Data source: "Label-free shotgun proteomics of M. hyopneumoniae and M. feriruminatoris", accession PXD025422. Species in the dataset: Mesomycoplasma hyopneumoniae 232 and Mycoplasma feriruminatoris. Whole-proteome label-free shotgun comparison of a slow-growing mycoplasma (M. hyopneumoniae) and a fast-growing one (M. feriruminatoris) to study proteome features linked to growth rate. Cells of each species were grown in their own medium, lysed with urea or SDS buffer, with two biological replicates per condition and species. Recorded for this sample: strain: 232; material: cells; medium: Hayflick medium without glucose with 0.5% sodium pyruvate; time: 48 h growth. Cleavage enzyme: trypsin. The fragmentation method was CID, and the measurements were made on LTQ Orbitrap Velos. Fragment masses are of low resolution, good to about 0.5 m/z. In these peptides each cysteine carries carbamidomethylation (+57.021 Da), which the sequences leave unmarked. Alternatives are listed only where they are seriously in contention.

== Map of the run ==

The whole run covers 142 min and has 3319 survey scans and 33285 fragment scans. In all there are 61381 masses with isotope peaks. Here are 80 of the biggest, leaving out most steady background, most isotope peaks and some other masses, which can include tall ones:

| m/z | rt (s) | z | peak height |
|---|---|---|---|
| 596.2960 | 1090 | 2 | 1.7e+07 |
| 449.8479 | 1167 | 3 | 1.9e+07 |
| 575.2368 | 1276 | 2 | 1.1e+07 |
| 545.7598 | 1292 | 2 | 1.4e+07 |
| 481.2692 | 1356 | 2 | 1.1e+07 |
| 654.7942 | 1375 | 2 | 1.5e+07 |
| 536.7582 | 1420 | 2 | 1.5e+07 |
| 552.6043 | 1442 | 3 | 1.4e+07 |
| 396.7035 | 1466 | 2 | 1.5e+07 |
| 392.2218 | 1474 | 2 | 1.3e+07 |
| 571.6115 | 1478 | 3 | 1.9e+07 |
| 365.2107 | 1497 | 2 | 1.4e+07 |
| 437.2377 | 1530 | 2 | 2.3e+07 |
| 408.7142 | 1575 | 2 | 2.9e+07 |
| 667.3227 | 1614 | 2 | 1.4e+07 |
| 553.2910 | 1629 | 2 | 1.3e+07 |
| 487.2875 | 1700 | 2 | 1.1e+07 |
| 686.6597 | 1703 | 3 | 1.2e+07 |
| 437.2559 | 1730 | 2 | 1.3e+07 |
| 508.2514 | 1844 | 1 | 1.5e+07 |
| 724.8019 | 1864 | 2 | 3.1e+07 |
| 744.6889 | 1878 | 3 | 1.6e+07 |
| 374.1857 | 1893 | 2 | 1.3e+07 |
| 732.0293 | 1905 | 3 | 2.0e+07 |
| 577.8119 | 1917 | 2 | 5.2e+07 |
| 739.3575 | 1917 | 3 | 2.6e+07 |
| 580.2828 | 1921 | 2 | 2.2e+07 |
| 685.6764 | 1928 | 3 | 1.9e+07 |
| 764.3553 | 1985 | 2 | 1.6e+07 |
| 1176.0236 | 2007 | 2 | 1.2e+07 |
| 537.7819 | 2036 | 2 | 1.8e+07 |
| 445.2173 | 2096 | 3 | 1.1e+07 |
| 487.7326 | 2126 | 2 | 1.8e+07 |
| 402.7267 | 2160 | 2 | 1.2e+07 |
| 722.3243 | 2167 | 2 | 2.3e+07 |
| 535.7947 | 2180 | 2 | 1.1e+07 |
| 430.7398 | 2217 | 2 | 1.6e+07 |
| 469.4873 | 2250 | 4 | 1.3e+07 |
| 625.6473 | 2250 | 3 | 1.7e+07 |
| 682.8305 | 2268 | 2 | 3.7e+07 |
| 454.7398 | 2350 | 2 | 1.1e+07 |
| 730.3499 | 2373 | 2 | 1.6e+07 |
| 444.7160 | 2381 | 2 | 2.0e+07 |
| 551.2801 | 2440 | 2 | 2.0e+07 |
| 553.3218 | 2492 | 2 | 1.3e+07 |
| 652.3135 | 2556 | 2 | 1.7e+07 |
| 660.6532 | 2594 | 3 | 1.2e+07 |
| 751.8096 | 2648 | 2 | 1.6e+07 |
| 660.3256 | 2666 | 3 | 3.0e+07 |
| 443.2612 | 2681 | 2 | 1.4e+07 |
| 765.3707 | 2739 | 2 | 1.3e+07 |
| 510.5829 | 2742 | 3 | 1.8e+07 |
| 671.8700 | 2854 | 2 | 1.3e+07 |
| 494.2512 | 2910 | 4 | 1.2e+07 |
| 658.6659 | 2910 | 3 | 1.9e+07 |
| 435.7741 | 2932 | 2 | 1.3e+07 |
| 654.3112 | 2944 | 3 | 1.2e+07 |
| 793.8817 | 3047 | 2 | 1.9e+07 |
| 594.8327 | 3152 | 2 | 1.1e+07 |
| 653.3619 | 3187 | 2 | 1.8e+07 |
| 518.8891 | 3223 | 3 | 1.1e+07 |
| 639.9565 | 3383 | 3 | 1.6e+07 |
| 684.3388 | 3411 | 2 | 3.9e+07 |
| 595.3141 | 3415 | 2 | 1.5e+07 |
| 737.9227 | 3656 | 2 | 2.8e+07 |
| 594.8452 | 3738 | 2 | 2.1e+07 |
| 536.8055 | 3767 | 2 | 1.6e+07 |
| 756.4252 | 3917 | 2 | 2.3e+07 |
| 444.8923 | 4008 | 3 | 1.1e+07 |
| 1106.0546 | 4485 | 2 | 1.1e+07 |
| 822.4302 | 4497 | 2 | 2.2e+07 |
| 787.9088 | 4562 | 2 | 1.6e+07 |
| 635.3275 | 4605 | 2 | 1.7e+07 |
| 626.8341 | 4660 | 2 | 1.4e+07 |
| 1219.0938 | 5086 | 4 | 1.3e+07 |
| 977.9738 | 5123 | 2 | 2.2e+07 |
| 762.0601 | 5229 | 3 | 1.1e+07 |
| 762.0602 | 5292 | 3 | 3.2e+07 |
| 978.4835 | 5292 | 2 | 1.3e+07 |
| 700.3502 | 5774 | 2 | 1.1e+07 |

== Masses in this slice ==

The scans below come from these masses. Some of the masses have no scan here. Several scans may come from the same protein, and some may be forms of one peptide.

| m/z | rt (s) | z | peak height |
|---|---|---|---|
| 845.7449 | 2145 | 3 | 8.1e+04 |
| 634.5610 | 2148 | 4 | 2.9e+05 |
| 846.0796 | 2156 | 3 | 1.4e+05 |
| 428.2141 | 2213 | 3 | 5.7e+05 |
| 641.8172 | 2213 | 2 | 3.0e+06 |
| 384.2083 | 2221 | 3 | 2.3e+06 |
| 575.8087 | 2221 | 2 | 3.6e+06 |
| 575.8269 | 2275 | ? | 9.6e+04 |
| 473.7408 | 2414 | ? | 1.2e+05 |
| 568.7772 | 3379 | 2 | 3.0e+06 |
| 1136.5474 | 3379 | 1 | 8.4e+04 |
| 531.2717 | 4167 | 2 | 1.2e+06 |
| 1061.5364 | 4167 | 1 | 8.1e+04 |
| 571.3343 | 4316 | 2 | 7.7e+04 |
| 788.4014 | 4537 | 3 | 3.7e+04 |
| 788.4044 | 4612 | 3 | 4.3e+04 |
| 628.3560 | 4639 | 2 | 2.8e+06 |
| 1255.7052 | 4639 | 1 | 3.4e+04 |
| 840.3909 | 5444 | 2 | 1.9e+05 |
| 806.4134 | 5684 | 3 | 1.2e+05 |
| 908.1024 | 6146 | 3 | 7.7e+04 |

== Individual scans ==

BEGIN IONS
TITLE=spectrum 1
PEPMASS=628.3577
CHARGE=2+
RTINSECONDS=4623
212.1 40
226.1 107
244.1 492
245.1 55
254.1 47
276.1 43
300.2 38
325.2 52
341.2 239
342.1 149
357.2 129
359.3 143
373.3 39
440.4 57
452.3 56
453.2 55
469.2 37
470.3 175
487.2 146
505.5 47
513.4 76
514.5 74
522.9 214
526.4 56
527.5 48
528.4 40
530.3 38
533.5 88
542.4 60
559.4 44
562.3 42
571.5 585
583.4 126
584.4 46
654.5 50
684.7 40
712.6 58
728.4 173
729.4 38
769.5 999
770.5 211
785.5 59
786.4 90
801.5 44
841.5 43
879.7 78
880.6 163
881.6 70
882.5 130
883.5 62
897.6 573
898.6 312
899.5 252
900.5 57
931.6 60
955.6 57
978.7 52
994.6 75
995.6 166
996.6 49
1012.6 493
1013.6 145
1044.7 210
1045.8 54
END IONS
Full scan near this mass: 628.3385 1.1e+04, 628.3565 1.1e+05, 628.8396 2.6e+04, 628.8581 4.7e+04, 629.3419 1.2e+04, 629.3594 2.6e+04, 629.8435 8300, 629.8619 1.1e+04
First choice: NPFQGEILIPK (confidence 99%)
Fragment assignments:
y2+	244.1
y3+	357.2
y5+	583.4
y6+	712.6
y7+	769.5
y8+	897.6
y9+	1044.7
y9++	522.9
y10++	571.5
b2+	212.1
b3+	359.3
b4+	487.2
b7+	786.4
b8+	899.5
b9+	1012.6
y2-H2O+	226.1
y4-H2O+	452.3
y8-NH3+	880.6
b3-H2O+	341.2
b4-H2O+	469.2
b8-NH3+	882.5
b9-H2O+	994.6
b9-NH3+	995.6
b4-NH3+ or y4+	470.3
y5+ 13C	584.4
y7+ 13C	770.5
b8-NH3+ 13C	883.5
y8+ 13C	898.6
b8+ 13C	900.5
b9-NH3+ 13C	996.6
b9+ 13C	1013.6
y9+ 13C	1045.8

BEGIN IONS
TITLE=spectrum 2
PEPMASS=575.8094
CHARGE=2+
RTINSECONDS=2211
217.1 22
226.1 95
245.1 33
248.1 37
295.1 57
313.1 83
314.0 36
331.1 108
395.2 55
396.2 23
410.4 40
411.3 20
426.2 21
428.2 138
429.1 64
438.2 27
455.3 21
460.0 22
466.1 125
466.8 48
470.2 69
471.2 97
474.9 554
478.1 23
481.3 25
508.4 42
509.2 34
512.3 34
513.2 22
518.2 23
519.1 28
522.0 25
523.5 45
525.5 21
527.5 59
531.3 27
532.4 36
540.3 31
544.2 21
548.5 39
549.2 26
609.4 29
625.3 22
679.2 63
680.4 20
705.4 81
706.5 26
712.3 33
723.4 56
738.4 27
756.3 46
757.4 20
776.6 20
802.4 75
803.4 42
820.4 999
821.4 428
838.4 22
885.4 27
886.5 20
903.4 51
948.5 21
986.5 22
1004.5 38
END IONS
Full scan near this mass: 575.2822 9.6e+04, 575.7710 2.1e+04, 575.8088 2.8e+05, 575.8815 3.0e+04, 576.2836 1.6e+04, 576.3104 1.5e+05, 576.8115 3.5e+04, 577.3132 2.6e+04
First choice: SDKPNTLFTK (confidence 99%)
Fragment assignments:
y2+	248.1
y3+	395.2
y4+	508.4
y5+	609.4
y6+	723.4
y7+	820.4
y8+	948.5
y8++	474.9
b3+	331.1
b4+	428.2
b7+	756.3
b8+	903.4
b9+	1004.5
y6-H2O+	705.4
y7-H2O+	802.4
b3-H2O+	313.1
b6-H2O+	625.3
b7-H2O+	738.4
b8-H2O+	885.4
b9-H2O+	986.5
y6-H2O+ 13C	706.5
b7+ 13C	757.4
y7+ 13C	821.4

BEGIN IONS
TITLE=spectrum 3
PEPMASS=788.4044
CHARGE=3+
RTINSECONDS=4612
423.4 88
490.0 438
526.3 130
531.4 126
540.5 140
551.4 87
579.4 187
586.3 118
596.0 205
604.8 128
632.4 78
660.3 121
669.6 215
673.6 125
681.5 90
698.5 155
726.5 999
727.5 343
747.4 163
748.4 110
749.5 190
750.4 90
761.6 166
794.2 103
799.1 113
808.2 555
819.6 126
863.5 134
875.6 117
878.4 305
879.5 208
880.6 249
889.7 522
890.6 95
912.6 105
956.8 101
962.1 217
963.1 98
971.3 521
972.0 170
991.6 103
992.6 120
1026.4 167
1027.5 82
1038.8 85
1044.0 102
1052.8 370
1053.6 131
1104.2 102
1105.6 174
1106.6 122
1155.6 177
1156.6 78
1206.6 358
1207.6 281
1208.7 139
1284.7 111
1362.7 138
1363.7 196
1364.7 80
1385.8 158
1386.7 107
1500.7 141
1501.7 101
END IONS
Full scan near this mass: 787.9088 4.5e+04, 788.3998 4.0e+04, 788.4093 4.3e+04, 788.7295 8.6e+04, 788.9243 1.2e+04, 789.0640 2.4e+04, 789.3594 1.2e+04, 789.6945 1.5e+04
First choice: RPVIIFHDTEENYYYYIK (confidence 90%)
Fragment assignments:
y3+	423.4
y4+	586.3
y5+	749.5
y6+	912.6
y7+	1026.4
y8+	1155.6
y9+	1284.7
y10+	1385.8
y11+	1500.7
y12++	819.6
y17++	1104.2
b5+	579.4
b7+	863.5
b8++	490.0
b9++	540.5
b10++	604.8
b11++	669.6
b13++	808.2
b14++	889.7
b15++	971.3
b16++	1052.8
b9-H2O++	531.4
b13-H2O++	799.1
b14-H2O++	880.6
b15-H2O++	962.1
b10-H2O++ or y13+++	596.0
b6+ or b12++	726.5
y5+ 13C	750.4
y7+ 13C	1027.5
y8+ 13C	1156.6
y10+ 13C	1386.7
y11+ 13C	1501.7

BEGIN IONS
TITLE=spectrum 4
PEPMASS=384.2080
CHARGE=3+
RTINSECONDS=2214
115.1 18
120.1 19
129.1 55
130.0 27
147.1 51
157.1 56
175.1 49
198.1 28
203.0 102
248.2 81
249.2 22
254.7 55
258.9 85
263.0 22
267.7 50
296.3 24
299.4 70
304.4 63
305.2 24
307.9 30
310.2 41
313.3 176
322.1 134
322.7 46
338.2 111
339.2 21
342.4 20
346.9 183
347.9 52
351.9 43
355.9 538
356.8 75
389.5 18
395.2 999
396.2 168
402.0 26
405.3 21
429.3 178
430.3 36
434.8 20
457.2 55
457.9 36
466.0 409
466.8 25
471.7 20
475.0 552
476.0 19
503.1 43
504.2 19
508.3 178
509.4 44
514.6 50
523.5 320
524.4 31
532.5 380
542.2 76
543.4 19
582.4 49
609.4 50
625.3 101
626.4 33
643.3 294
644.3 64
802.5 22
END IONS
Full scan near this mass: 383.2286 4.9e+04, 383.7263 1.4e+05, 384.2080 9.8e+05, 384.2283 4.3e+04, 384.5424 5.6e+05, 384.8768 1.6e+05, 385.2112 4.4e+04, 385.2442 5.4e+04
The same neutral mass as scan 2, at another charge and at about the same time. Shared peaks include that scan's y2+, y3+, y4+, y5+ and y8++.
First choice: SDKPNTLFTK (confidence 99%)
Fragment assignments:
y1+	147.1
y2+	248.2
y3+	395.2
y4+	508.3
y5+	609.4
y8++	475.0
y9++	532.5
b2+	203.0
b5+	542.2
b6+	643.3
b6++	322.1
y1-H2O+	129.1
y8-H2O++	466.0
y9-H2O++	523.5
b6-H2O+	625.3
b6-H2O++	313.3
a2+	175.1
Imm-F	120.1
y3+ 13C	396.2
y4+ 13C	509.4
b5+ 13C	543.4
b6-H2O+ 13C	626.4
b6+ 13C	644.3

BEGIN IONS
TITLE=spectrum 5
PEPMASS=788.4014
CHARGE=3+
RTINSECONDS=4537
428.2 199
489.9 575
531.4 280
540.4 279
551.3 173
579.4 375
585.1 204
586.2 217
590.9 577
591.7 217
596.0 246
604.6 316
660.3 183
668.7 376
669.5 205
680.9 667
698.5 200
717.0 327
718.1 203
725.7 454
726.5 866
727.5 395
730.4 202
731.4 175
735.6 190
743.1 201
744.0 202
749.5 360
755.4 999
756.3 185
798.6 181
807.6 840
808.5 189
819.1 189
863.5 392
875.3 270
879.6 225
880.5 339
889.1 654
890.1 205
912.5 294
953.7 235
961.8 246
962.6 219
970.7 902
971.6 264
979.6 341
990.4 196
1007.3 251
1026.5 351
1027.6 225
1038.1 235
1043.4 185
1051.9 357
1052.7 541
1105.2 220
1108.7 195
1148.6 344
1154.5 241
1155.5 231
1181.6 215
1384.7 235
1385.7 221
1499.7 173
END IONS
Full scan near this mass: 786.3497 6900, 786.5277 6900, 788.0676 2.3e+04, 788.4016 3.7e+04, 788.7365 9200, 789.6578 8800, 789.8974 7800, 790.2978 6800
The same precursor as scan 3. The peaks in common include scan 3's b8++, b9++, b10++, b16++, y4+, y5+, y6+ and y7+.
First choice: RPVIIFHDTEENYYYYIK (confidence 90%)
Fragment assignments:
y4+	586.2
y5+	749.5
y6+	912.5
y7+	1026.5
b5+	579.4
b7+	863.5
b8++	489.9
b9++	540.4
b10++	604.6
b16++	1052.7
b9-H2O++	531.4
b14-H2O++	880.5
a6+	698.5
b10-H2O++ or y13+++	596.0
b6+ or b12++	726.5
y7+ 13C	1027.6

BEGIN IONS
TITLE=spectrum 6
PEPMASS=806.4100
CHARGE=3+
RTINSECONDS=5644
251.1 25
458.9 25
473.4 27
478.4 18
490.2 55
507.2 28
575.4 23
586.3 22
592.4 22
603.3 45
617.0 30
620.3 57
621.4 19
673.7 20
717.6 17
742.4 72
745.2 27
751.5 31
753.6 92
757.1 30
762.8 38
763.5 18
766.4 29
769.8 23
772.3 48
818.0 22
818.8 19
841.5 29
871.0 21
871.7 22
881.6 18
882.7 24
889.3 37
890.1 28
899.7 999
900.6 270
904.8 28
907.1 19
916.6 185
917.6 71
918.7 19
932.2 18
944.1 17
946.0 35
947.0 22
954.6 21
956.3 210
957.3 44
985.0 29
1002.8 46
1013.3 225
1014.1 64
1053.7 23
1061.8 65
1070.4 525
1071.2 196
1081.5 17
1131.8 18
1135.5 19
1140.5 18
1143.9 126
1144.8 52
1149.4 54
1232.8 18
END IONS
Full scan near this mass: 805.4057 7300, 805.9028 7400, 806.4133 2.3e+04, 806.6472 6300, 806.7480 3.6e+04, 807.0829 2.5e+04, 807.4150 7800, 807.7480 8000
First choice: MFNNIYECLTSKPPYIVISK (confidence 99%)
Fragment assignments:
y8+	916.6
y10+	1131.8
y11+	1232.8
y11++	617.0
y12++	673.7
y13++	753.6
y14++	818.0
y15++	899.7
y16++	956.3
y17++	1013.3
y18++	1070.4
y19++	1143.9
b4+	507.2
b5+	620.3
b12++	751.5
b4-NH3+	490.2
b5-NH3+	603.3
b6-NH3+	766.4
a2+	251.1
b5+ 13C	621.4
y8+ 13C	917.6

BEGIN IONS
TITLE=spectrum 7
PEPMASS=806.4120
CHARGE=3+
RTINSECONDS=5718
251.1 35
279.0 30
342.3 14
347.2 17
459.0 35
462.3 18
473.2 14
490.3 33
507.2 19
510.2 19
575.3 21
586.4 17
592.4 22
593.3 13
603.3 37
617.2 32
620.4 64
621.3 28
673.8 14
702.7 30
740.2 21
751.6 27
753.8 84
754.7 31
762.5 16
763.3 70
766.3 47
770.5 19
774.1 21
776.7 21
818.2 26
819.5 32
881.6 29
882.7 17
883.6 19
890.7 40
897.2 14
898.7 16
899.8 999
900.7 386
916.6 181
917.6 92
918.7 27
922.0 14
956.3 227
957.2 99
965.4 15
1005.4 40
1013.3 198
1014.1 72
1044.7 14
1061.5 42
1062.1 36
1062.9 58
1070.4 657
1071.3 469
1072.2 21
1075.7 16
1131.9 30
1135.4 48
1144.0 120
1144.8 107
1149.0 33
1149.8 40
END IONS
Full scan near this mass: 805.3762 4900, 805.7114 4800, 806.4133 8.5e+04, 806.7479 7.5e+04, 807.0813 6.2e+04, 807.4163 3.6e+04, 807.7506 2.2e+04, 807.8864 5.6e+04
The same precursor as scan 6. Shared peaks include that scan's y10+, y13++, y14++, y15++, y16++, y17++, y18++ and y19++.
First choice: MFNNIYECLTSKPPYIVISK (confidence 99%)
Fragment assignments:
y7+	819.5
y8+	916.6
y8++	459.0
y10+	1131.9
y13++	753.8
y14++	818.2
y15++	899.8
y16++	956.3
y17++	1013.3
y18++	1070.4
y19++	1144.0
b2+	279.0
b5+	620.4
b12++	751.6
b5-NH3+	603.3
b6-NH3+	766.3
a2+	251.1
b5+ 13C	621.3
y8+ 13C	917.6

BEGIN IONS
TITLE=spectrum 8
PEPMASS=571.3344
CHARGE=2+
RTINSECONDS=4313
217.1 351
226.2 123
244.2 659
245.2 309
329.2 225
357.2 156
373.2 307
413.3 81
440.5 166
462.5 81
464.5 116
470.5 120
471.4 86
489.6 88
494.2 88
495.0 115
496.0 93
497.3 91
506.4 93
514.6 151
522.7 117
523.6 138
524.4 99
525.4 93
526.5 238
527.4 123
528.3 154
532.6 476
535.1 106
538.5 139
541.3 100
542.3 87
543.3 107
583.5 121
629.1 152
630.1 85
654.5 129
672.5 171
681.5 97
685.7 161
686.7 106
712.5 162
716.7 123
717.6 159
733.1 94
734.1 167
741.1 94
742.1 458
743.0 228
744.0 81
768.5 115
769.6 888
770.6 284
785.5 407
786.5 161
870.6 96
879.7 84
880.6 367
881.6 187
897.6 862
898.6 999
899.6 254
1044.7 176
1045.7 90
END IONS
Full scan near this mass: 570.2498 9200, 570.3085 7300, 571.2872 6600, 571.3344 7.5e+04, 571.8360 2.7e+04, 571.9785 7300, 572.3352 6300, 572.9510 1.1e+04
Relative to scan 1, this peptide measures about 114.05 Da lighter. Shared peaks include scan 1's y2+, y3+, y5+, y6+, y7+, y8+ and y9+. Moved by the same mass: that scan's b4+ to 373.2 (b3+ here), b7+ to 672.5 (b6+ here), b8+ to 785.5 (b7+ here), b9+ to 898.6 (b8+ here).
First choice: PFQGEILIPK (confidence 99%)
Fragment assignments:
y2+	244.2
y3+	357.2
y4+	470.5
y5+	583.5
y6+	712.5
y7+	769.6
y8+	897.6
y9+	1044.7
b3+	373.2
b6+	672.5
b7+	785.5
b8+	898.6
b4-NH3+	413.3
b5-H2O+	541.3
b6-H2O+	654.5
b7-NH3+	768.5
a2+	217.1
b8-H2O+ or y8-NH3+	880.6
y7+ 13C	770.6
b7+ 13C	786.5
b8+ 13C	899.6
y9+ 13C	1045.7

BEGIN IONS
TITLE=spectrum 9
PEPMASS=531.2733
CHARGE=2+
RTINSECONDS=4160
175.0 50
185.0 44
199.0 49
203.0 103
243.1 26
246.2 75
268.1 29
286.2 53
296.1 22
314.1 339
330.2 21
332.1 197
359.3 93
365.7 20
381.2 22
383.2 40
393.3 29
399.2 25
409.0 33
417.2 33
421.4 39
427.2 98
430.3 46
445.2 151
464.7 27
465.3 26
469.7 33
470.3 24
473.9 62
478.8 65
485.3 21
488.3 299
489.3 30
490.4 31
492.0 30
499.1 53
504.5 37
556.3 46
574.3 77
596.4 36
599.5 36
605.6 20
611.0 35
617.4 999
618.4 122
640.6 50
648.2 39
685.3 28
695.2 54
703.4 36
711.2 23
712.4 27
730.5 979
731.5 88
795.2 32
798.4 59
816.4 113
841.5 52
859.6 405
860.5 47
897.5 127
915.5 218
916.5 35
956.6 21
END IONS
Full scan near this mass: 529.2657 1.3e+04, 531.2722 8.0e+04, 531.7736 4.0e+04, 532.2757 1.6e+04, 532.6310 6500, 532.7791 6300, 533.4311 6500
First choice: DSELEELVK (confidence 99%)
Fragment assignments:
y2+	246.2
y3+	359.3
y4+	488.3
y5+	617.4
y6+	730.5
y7+	859.6
b2+	203.0
b3+	332.1
b4+	445.2
b5+	574.3
b6+	703.4
b7+	816.4
b8+	915.5
y4-H2O+	470.3
y5-H2O+	599.5
y6-H2O+	712.4
y7-H2O+	841.5
b2-H2O+	185.0
b3-H2O+	314.1
b4-H2O+	427.2
b5-H2O+	556.3
b6-H2O+	685.3
b7-H2O+	798.4
b8-H2O+	897.5
a2+	175.0
a4+	417.2
y4+ 13C	489.3
y5+ 13C	618.4
y6+ 13C	731.5
y7+ 13C	860.5
b8+ 13C	916.5

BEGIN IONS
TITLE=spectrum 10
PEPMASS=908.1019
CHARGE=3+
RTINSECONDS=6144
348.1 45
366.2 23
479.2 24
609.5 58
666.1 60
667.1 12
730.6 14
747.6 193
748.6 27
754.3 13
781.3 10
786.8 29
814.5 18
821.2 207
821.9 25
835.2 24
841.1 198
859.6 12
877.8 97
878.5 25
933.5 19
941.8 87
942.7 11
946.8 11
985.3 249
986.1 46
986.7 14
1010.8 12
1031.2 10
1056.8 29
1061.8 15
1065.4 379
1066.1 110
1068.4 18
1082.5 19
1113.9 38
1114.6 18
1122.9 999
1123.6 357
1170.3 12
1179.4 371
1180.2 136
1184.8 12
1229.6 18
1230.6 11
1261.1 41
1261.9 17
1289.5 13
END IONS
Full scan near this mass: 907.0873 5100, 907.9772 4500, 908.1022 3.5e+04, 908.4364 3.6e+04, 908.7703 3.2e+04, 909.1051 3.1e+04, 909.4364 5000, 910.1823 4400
First choice: DSYLDCSQIFYIRDSELEELVK (confidence 99%)
Fragment assignments:
y10++	609.5
y11++	666.1
y12++	747.6
y13++	821.2
y14++	877.8
y15++	941.8
y16++	985.3
y17++	1065.4
y18++	1122.9
y19++	1179.4
y19+++	786.8
y20++	1261.1
b3+	366.2
b4+	479.2
b3-H2O+	348.1
b7+ or y20+++	841.1

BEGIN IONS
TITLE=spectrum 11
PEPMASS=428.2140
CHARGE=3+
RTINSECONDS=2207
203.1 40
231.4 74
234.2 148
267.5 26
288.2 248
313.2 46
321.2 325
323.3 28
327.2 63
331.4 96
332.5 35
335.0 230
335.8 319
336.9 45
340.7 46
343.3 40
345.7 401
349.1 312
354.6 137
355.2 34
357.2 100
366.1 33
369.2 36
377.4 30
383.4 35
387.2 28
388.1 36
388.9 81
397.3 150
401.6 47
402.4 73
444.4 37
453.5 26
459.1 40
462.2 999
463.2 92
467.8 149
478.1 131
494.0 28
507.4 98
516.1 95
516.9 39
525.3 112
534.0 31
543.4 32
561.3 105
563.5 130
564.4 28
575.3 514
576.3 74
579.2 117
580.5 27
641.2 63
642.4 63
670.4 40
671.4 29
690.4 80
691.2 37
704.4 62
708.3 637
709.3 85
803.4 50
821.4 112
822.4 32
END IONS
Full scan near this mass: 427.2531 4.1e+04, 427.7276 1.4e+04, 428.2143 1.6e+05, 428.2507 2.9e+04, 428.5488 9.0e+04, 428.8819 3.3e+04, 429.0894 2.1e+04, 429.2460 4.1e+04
First choice: NHPETEILDSK (confidence 99%)
Fragment assignments:
y2+	234.2
y4+	462.2
y5+	575.3
y5++	288.2
y6+	704.4
b4+	478.1
b5+	579.2
b6+	708.3
b6++	354.6
b7+	821.4
b9++	525.3
y9-H2O++	507.4
b5-H2O+	561.3
b6-H2O++	345.7
a3+	321.2
y3+ or b3+	349.1
y8++ or b8++	467.8
y9++ or b9-H2O++	516.1
y4+ 13C	463.2
y5+ 13C	576.3
b6+ 13C	709.3
b7+ 13C	822.4

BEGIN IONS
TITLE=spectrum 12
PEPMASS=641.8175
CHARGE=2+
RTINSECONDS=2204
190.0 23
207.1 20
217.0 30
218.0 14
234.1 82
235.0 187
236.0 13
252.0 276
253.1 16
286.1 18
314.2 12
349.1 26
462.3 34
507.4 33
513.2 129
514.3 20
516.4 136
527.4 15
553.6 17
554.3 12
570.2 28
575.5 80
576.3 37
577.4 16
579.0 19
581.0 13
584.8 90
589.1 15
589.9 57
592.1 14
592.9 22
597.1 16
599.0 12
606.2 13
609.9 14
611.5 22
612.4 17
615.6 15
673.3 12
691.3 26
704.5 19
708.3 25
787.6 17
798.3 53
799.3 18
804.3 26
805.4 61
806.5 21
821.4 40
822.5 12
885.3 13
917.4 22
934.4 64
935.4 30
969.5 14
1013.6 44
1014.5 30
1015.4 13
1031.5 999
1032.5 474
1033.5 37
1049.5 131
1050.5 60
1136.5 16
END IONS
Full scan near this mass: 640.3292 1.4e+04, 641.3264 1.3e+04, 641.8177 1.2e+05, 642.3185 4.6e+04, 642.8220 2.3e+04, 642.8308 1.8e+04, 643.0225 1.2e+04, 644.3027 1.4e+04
Same neutral mass as scan 11, at another charge and at about the same time. The peaks in common include scan 11's b6+, b7+ and y4+.
First choice: NHPETEILDSK (confidence 99%)
Fragment assignments:
y4+	462.3
y7+	805.4
y9+	1031.5
y9++	516.4
y10++	584.8
b2+	252.0
b6+	708.3
b7+	821.4
b9+	1049.5
y2-NH3+	217.0
y9-H2O+	1013.6
b2-NH3+	235.0
b6-NH3+	691.3
b7-NH3+	804.3
y2+ or b2-H2O+	234.1
y7+ 13C	806.5
b7+ 13C	822.5
y9+ 13C	1032.5
b9+ 13C	1050.5

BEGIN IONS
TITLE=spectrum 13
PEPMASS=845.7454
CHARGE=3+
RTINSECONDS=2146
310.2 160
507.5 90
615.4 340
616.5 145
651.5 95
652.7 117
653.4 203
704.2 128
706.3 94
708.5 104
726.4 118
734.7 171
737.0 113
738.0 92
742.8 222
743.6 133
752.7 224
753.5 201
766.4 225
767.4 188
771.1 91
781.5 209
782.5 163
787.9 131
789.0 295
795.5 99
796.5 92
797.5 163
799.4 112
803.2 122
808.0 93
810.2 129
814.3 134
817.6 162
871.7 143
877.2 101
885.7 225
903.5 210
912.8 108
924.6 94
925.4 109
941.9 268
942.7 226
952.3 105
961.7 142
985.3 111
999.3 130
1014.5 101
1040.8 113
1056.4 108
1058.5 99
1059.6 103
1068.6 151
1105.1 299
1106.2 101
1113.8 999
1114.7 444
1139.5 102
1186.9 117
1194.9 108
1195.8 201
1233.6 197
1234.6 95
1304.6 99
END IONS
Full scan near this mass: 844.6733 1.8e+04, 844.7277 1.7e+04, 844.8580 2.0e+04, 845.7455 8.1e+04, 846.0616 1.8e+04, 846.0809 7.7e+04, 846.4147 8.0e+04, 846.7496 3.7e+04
First choice: TRQTKPEVQYASDQHINNDYK (confidence 99%)
Fragment assignments:
y2+	310.2
y5+	653.4
y6+	766.4
y7+	903.5
y10+	1233.6
y11+	1304.6
y12++	734.7
y15++	912.8
y19++	1139.5
b5+	615.4
b9+	1068.6
b15++	885.7
b17++	999.3
b19++	1113.8
y8-NH3+	1014.5
b14-H2O++	808.0
y10+ 13C	1234.6

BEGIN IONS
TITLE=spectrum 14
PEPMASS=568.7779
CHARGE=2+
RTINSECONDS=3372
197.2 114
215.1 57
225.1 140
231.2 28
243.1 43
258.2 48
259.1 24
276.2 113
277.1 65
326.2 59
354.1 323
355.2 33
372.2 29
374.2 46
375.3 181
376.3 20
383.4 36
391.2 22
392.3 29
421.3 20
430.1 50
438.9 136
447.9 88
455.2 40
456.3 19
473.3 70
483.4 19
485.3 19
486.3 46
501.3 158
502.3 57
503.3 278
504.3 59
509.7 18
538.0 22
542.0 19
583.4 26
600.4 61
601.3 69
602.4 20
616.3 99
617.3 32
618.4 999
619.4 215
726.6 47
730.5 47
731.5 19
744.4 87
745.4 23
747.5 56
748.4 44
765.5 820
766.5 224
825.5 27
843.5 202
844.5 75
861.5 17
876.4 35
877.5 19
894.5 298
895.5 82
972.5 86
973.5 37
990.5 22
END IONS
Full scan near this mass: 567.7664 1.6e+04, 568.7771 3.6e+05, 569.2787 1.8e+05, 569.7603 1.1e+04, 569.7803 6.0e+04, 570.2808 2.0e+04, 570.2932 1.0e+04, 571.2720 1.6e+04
First choice: ELEFDQVEK (confidence 99%)
Fragment assignments:
y2+	276.2
y3+	375.3
y4+	503.3
y5+	618.4
y6+	765.5
y6++	383.4
y7+	894.5
y7++	447.9
b2+	243.1
b3+	372.2
b7+	861.5
b8+	990.5
y2-H2O+	258.2
y4-H2O+	485.3
y4-NH3+	486.3
y5-H2O+	600.4
y5-NH3+	601.3
y6-H2O+	747.5
y7-H2O+	876.4
y7-H2O++	438.9
b2-H2O+	225.1
b3-H2O+	354.1
b4-H2O+	501.3
b5-H2O+	616.3
b6-H2O+	744.4
b7-H2O+	843.5
b8-H2O+	972.5
a2+	215.1
y3+ 13C	376.3
b4-H2O+ 13C	502.3
y5-NH3+ 13C	602.4
b5-H2O+ 13C	617.3
y5+ 13C	619.4
y6+ 13C	766.5
y7+ 13C	895.5

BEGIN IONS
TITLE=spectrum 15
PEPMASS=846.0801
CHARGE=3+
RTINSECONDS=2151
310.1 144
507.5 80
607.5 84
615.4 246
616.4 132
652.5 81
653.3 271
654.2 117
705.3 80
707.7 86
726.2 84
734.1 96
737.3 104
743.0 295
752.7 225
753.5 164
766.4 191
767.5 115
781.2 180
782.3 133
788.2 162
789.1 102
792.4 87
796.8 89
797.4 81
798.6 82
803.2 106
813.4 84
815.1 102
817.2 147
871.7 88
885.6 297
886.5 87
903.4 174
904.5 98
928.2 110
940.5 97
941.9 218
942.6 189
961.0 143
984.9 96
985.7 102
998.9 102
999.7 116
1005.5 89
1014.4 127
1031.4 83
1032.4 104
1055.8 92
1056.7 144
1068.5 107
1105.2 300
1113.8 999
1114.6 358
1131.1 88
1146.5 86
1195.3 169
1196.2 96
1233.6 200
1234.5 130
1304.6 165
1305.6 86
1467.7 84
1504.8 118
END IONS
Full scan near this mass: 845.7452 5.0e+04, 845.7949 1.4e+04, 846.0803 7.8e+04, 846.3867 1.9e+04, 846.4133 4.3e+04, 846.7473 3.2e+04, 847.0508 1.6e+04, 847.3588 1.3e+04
First choice: TRQTKPEVQYASDQHINNDYK as its M+1 isotope (confidence 99%)
Fragment assignments:
y2+	310.1
y5+	653.3
y6+	766.4
y7+	903.4
y8+	1031.4
y9+	1146.5
y10+	1233.6
y11+	1304.6
y12+	1467.7
y13++	798.6
y16++	961.0
b5+	615.4
b8+	940.5
b9+	1068.5
b13+	1504.8
b13++	752.7
b14++	817.2
b15++	885.6
b16++	941.9
b17++	998.9
b19++	1113.8
b20++	1195.3
y8-NH3+	1014.4
b10-H2O++	607.5
a7+	813.4
y5+ 13C	654.2
y6+ 13C	767.5
y7+ 13C	904.5
y10+ 13C	1234.5
y11+ 13C	1305.6

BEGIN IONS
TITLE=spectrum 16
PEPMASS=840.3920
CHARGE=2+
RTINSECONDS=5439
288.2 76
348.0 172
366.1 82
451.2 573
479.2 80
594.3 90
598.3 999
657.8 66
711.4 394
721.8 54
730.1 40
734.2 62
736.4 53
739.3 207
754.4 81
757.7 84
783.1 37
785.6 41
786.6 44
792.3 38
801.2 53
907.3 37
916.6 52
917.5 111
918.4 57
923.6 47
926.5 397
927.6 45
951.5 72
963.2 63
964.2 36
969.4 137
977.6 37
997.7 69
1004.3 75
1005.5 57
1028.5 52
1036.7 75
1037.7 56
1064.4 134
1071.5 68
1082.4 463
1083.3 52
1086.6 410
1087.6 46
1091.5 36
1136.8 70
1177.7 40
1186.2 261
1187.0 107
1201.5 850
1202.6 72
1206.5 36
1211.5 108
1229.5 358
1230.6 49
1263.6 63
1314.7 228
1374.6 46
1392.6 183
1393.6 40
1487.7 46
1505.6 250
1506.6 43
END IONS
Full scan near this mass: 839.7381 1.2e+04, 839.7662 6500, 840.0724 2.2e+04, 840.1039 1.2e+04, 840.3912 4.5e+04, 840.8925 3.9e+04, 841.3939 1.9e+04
Against scan 10, the neutral mass is about 1042.51 Da lighter. The peaks in common include scan 10's b3+ and b4+. Moved by the same mass, divided by the ion's charge: that scan's y19++ to 657.8 (y10++ here), y20++ to 739.3 (y11++ here).
First choice: DSYLDCSQIFYIR (confidence 99%)
Fragment assignments:
y2+	288.2
y3+	451.2
y4+	598.3
y5+	711.4
y7+	926.5
y8+	1086.6
y9+	1201.5
y10+	1314.7
y10++	657.8
y11++	739.3
b3+	366.1
b4+	479.2
b5+	594.3
b6+	754.4
b8+	969.4
b9+	1082.4
b10+	1229.5
b11+	1392.6
b12+	1505.6
b3-H2O+	348.0
b6-H2O+	736.4
b8-H2O+	951.5
b9-H2O+	1064.4
b10-H2O+	1211.5
b11-H2O+	1374.6
b12-H2O+	1487.7
y7+ 13C	927.6
b9+ 13C	1083.3
y8+ 13C	1087.6
y9+ 13C	1202.6
b10+ 13C	1230.6
b11+ 13C	1393.6
b12+ 13C	1506.6

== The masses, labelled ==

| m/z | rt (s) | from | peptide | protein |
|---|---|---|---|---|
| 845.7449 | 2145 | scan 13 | TRQTKPEVQYASDQHINNDYK | mhp537 |
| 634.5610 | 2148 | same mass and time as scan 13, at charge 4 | TRQTKPEVQYASDQHINNDYK | mhp537 |
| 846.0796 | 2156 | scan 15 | TRQTKPEVQYASDQHINNDYK as its M+1 isotope | mhp537 |
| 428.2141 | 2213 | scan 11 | NHPETEILDSK | mhp537 |
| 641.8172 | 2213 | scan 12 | NHPETEILDSK | mhp537 |
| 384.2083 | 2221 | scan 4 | SDKPNTLFTK | mhp537 |
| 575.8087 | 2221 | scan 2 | SDKPNTLFTK | mhp537 |
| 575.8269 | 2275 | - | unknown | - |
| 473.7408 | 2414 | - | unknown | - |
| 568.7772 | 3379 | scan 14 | ELEFDQVEK | mhp537 |
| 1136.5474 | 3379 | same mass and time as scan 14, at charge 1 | ELEFDQVEK | mhp537 |
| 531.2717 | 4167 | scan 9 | DSELEELVK | mhp537 |
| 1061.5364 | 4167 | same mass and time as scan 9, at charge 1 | DSELEELVK | mhp537 |
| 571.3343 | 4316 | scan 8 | PFQGEILIPK | mhp537 |
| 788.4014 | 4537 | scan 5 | RPVIIFHDTEENYYYYIK | mhp537 |
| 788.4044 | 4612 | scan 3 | RPVIIFHDTEENYYYYIK | mhp537 |
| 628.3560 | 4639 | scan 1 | NPFQGEILIPK | mhp537 |
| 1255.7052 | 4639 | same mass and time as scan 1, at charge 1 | NPFQGEILIPK | mhp537 |
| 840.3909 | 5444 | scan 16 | DSYLDCSQIFYIR | mhp537 |
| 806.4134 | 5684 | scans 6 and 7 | MFNNIYECLTSKPPYIVISK | mhp537 |
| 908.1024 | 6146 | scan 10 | DSYLDCSQIFYIRDSELEELVK | mhp537 |

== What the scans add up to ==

- Scans 1, 2, 3, 4, 5, 6, 7, 8, 9, 10, 11, 12, 13, 14, 15 and 16: 11 peptides of Uncharacterized protein (mhp537, Q600B9, Mesomycoplasma hyopneumoniae). These scans cover residues 30-47, 60-142 and 149-169 of its 382 residues.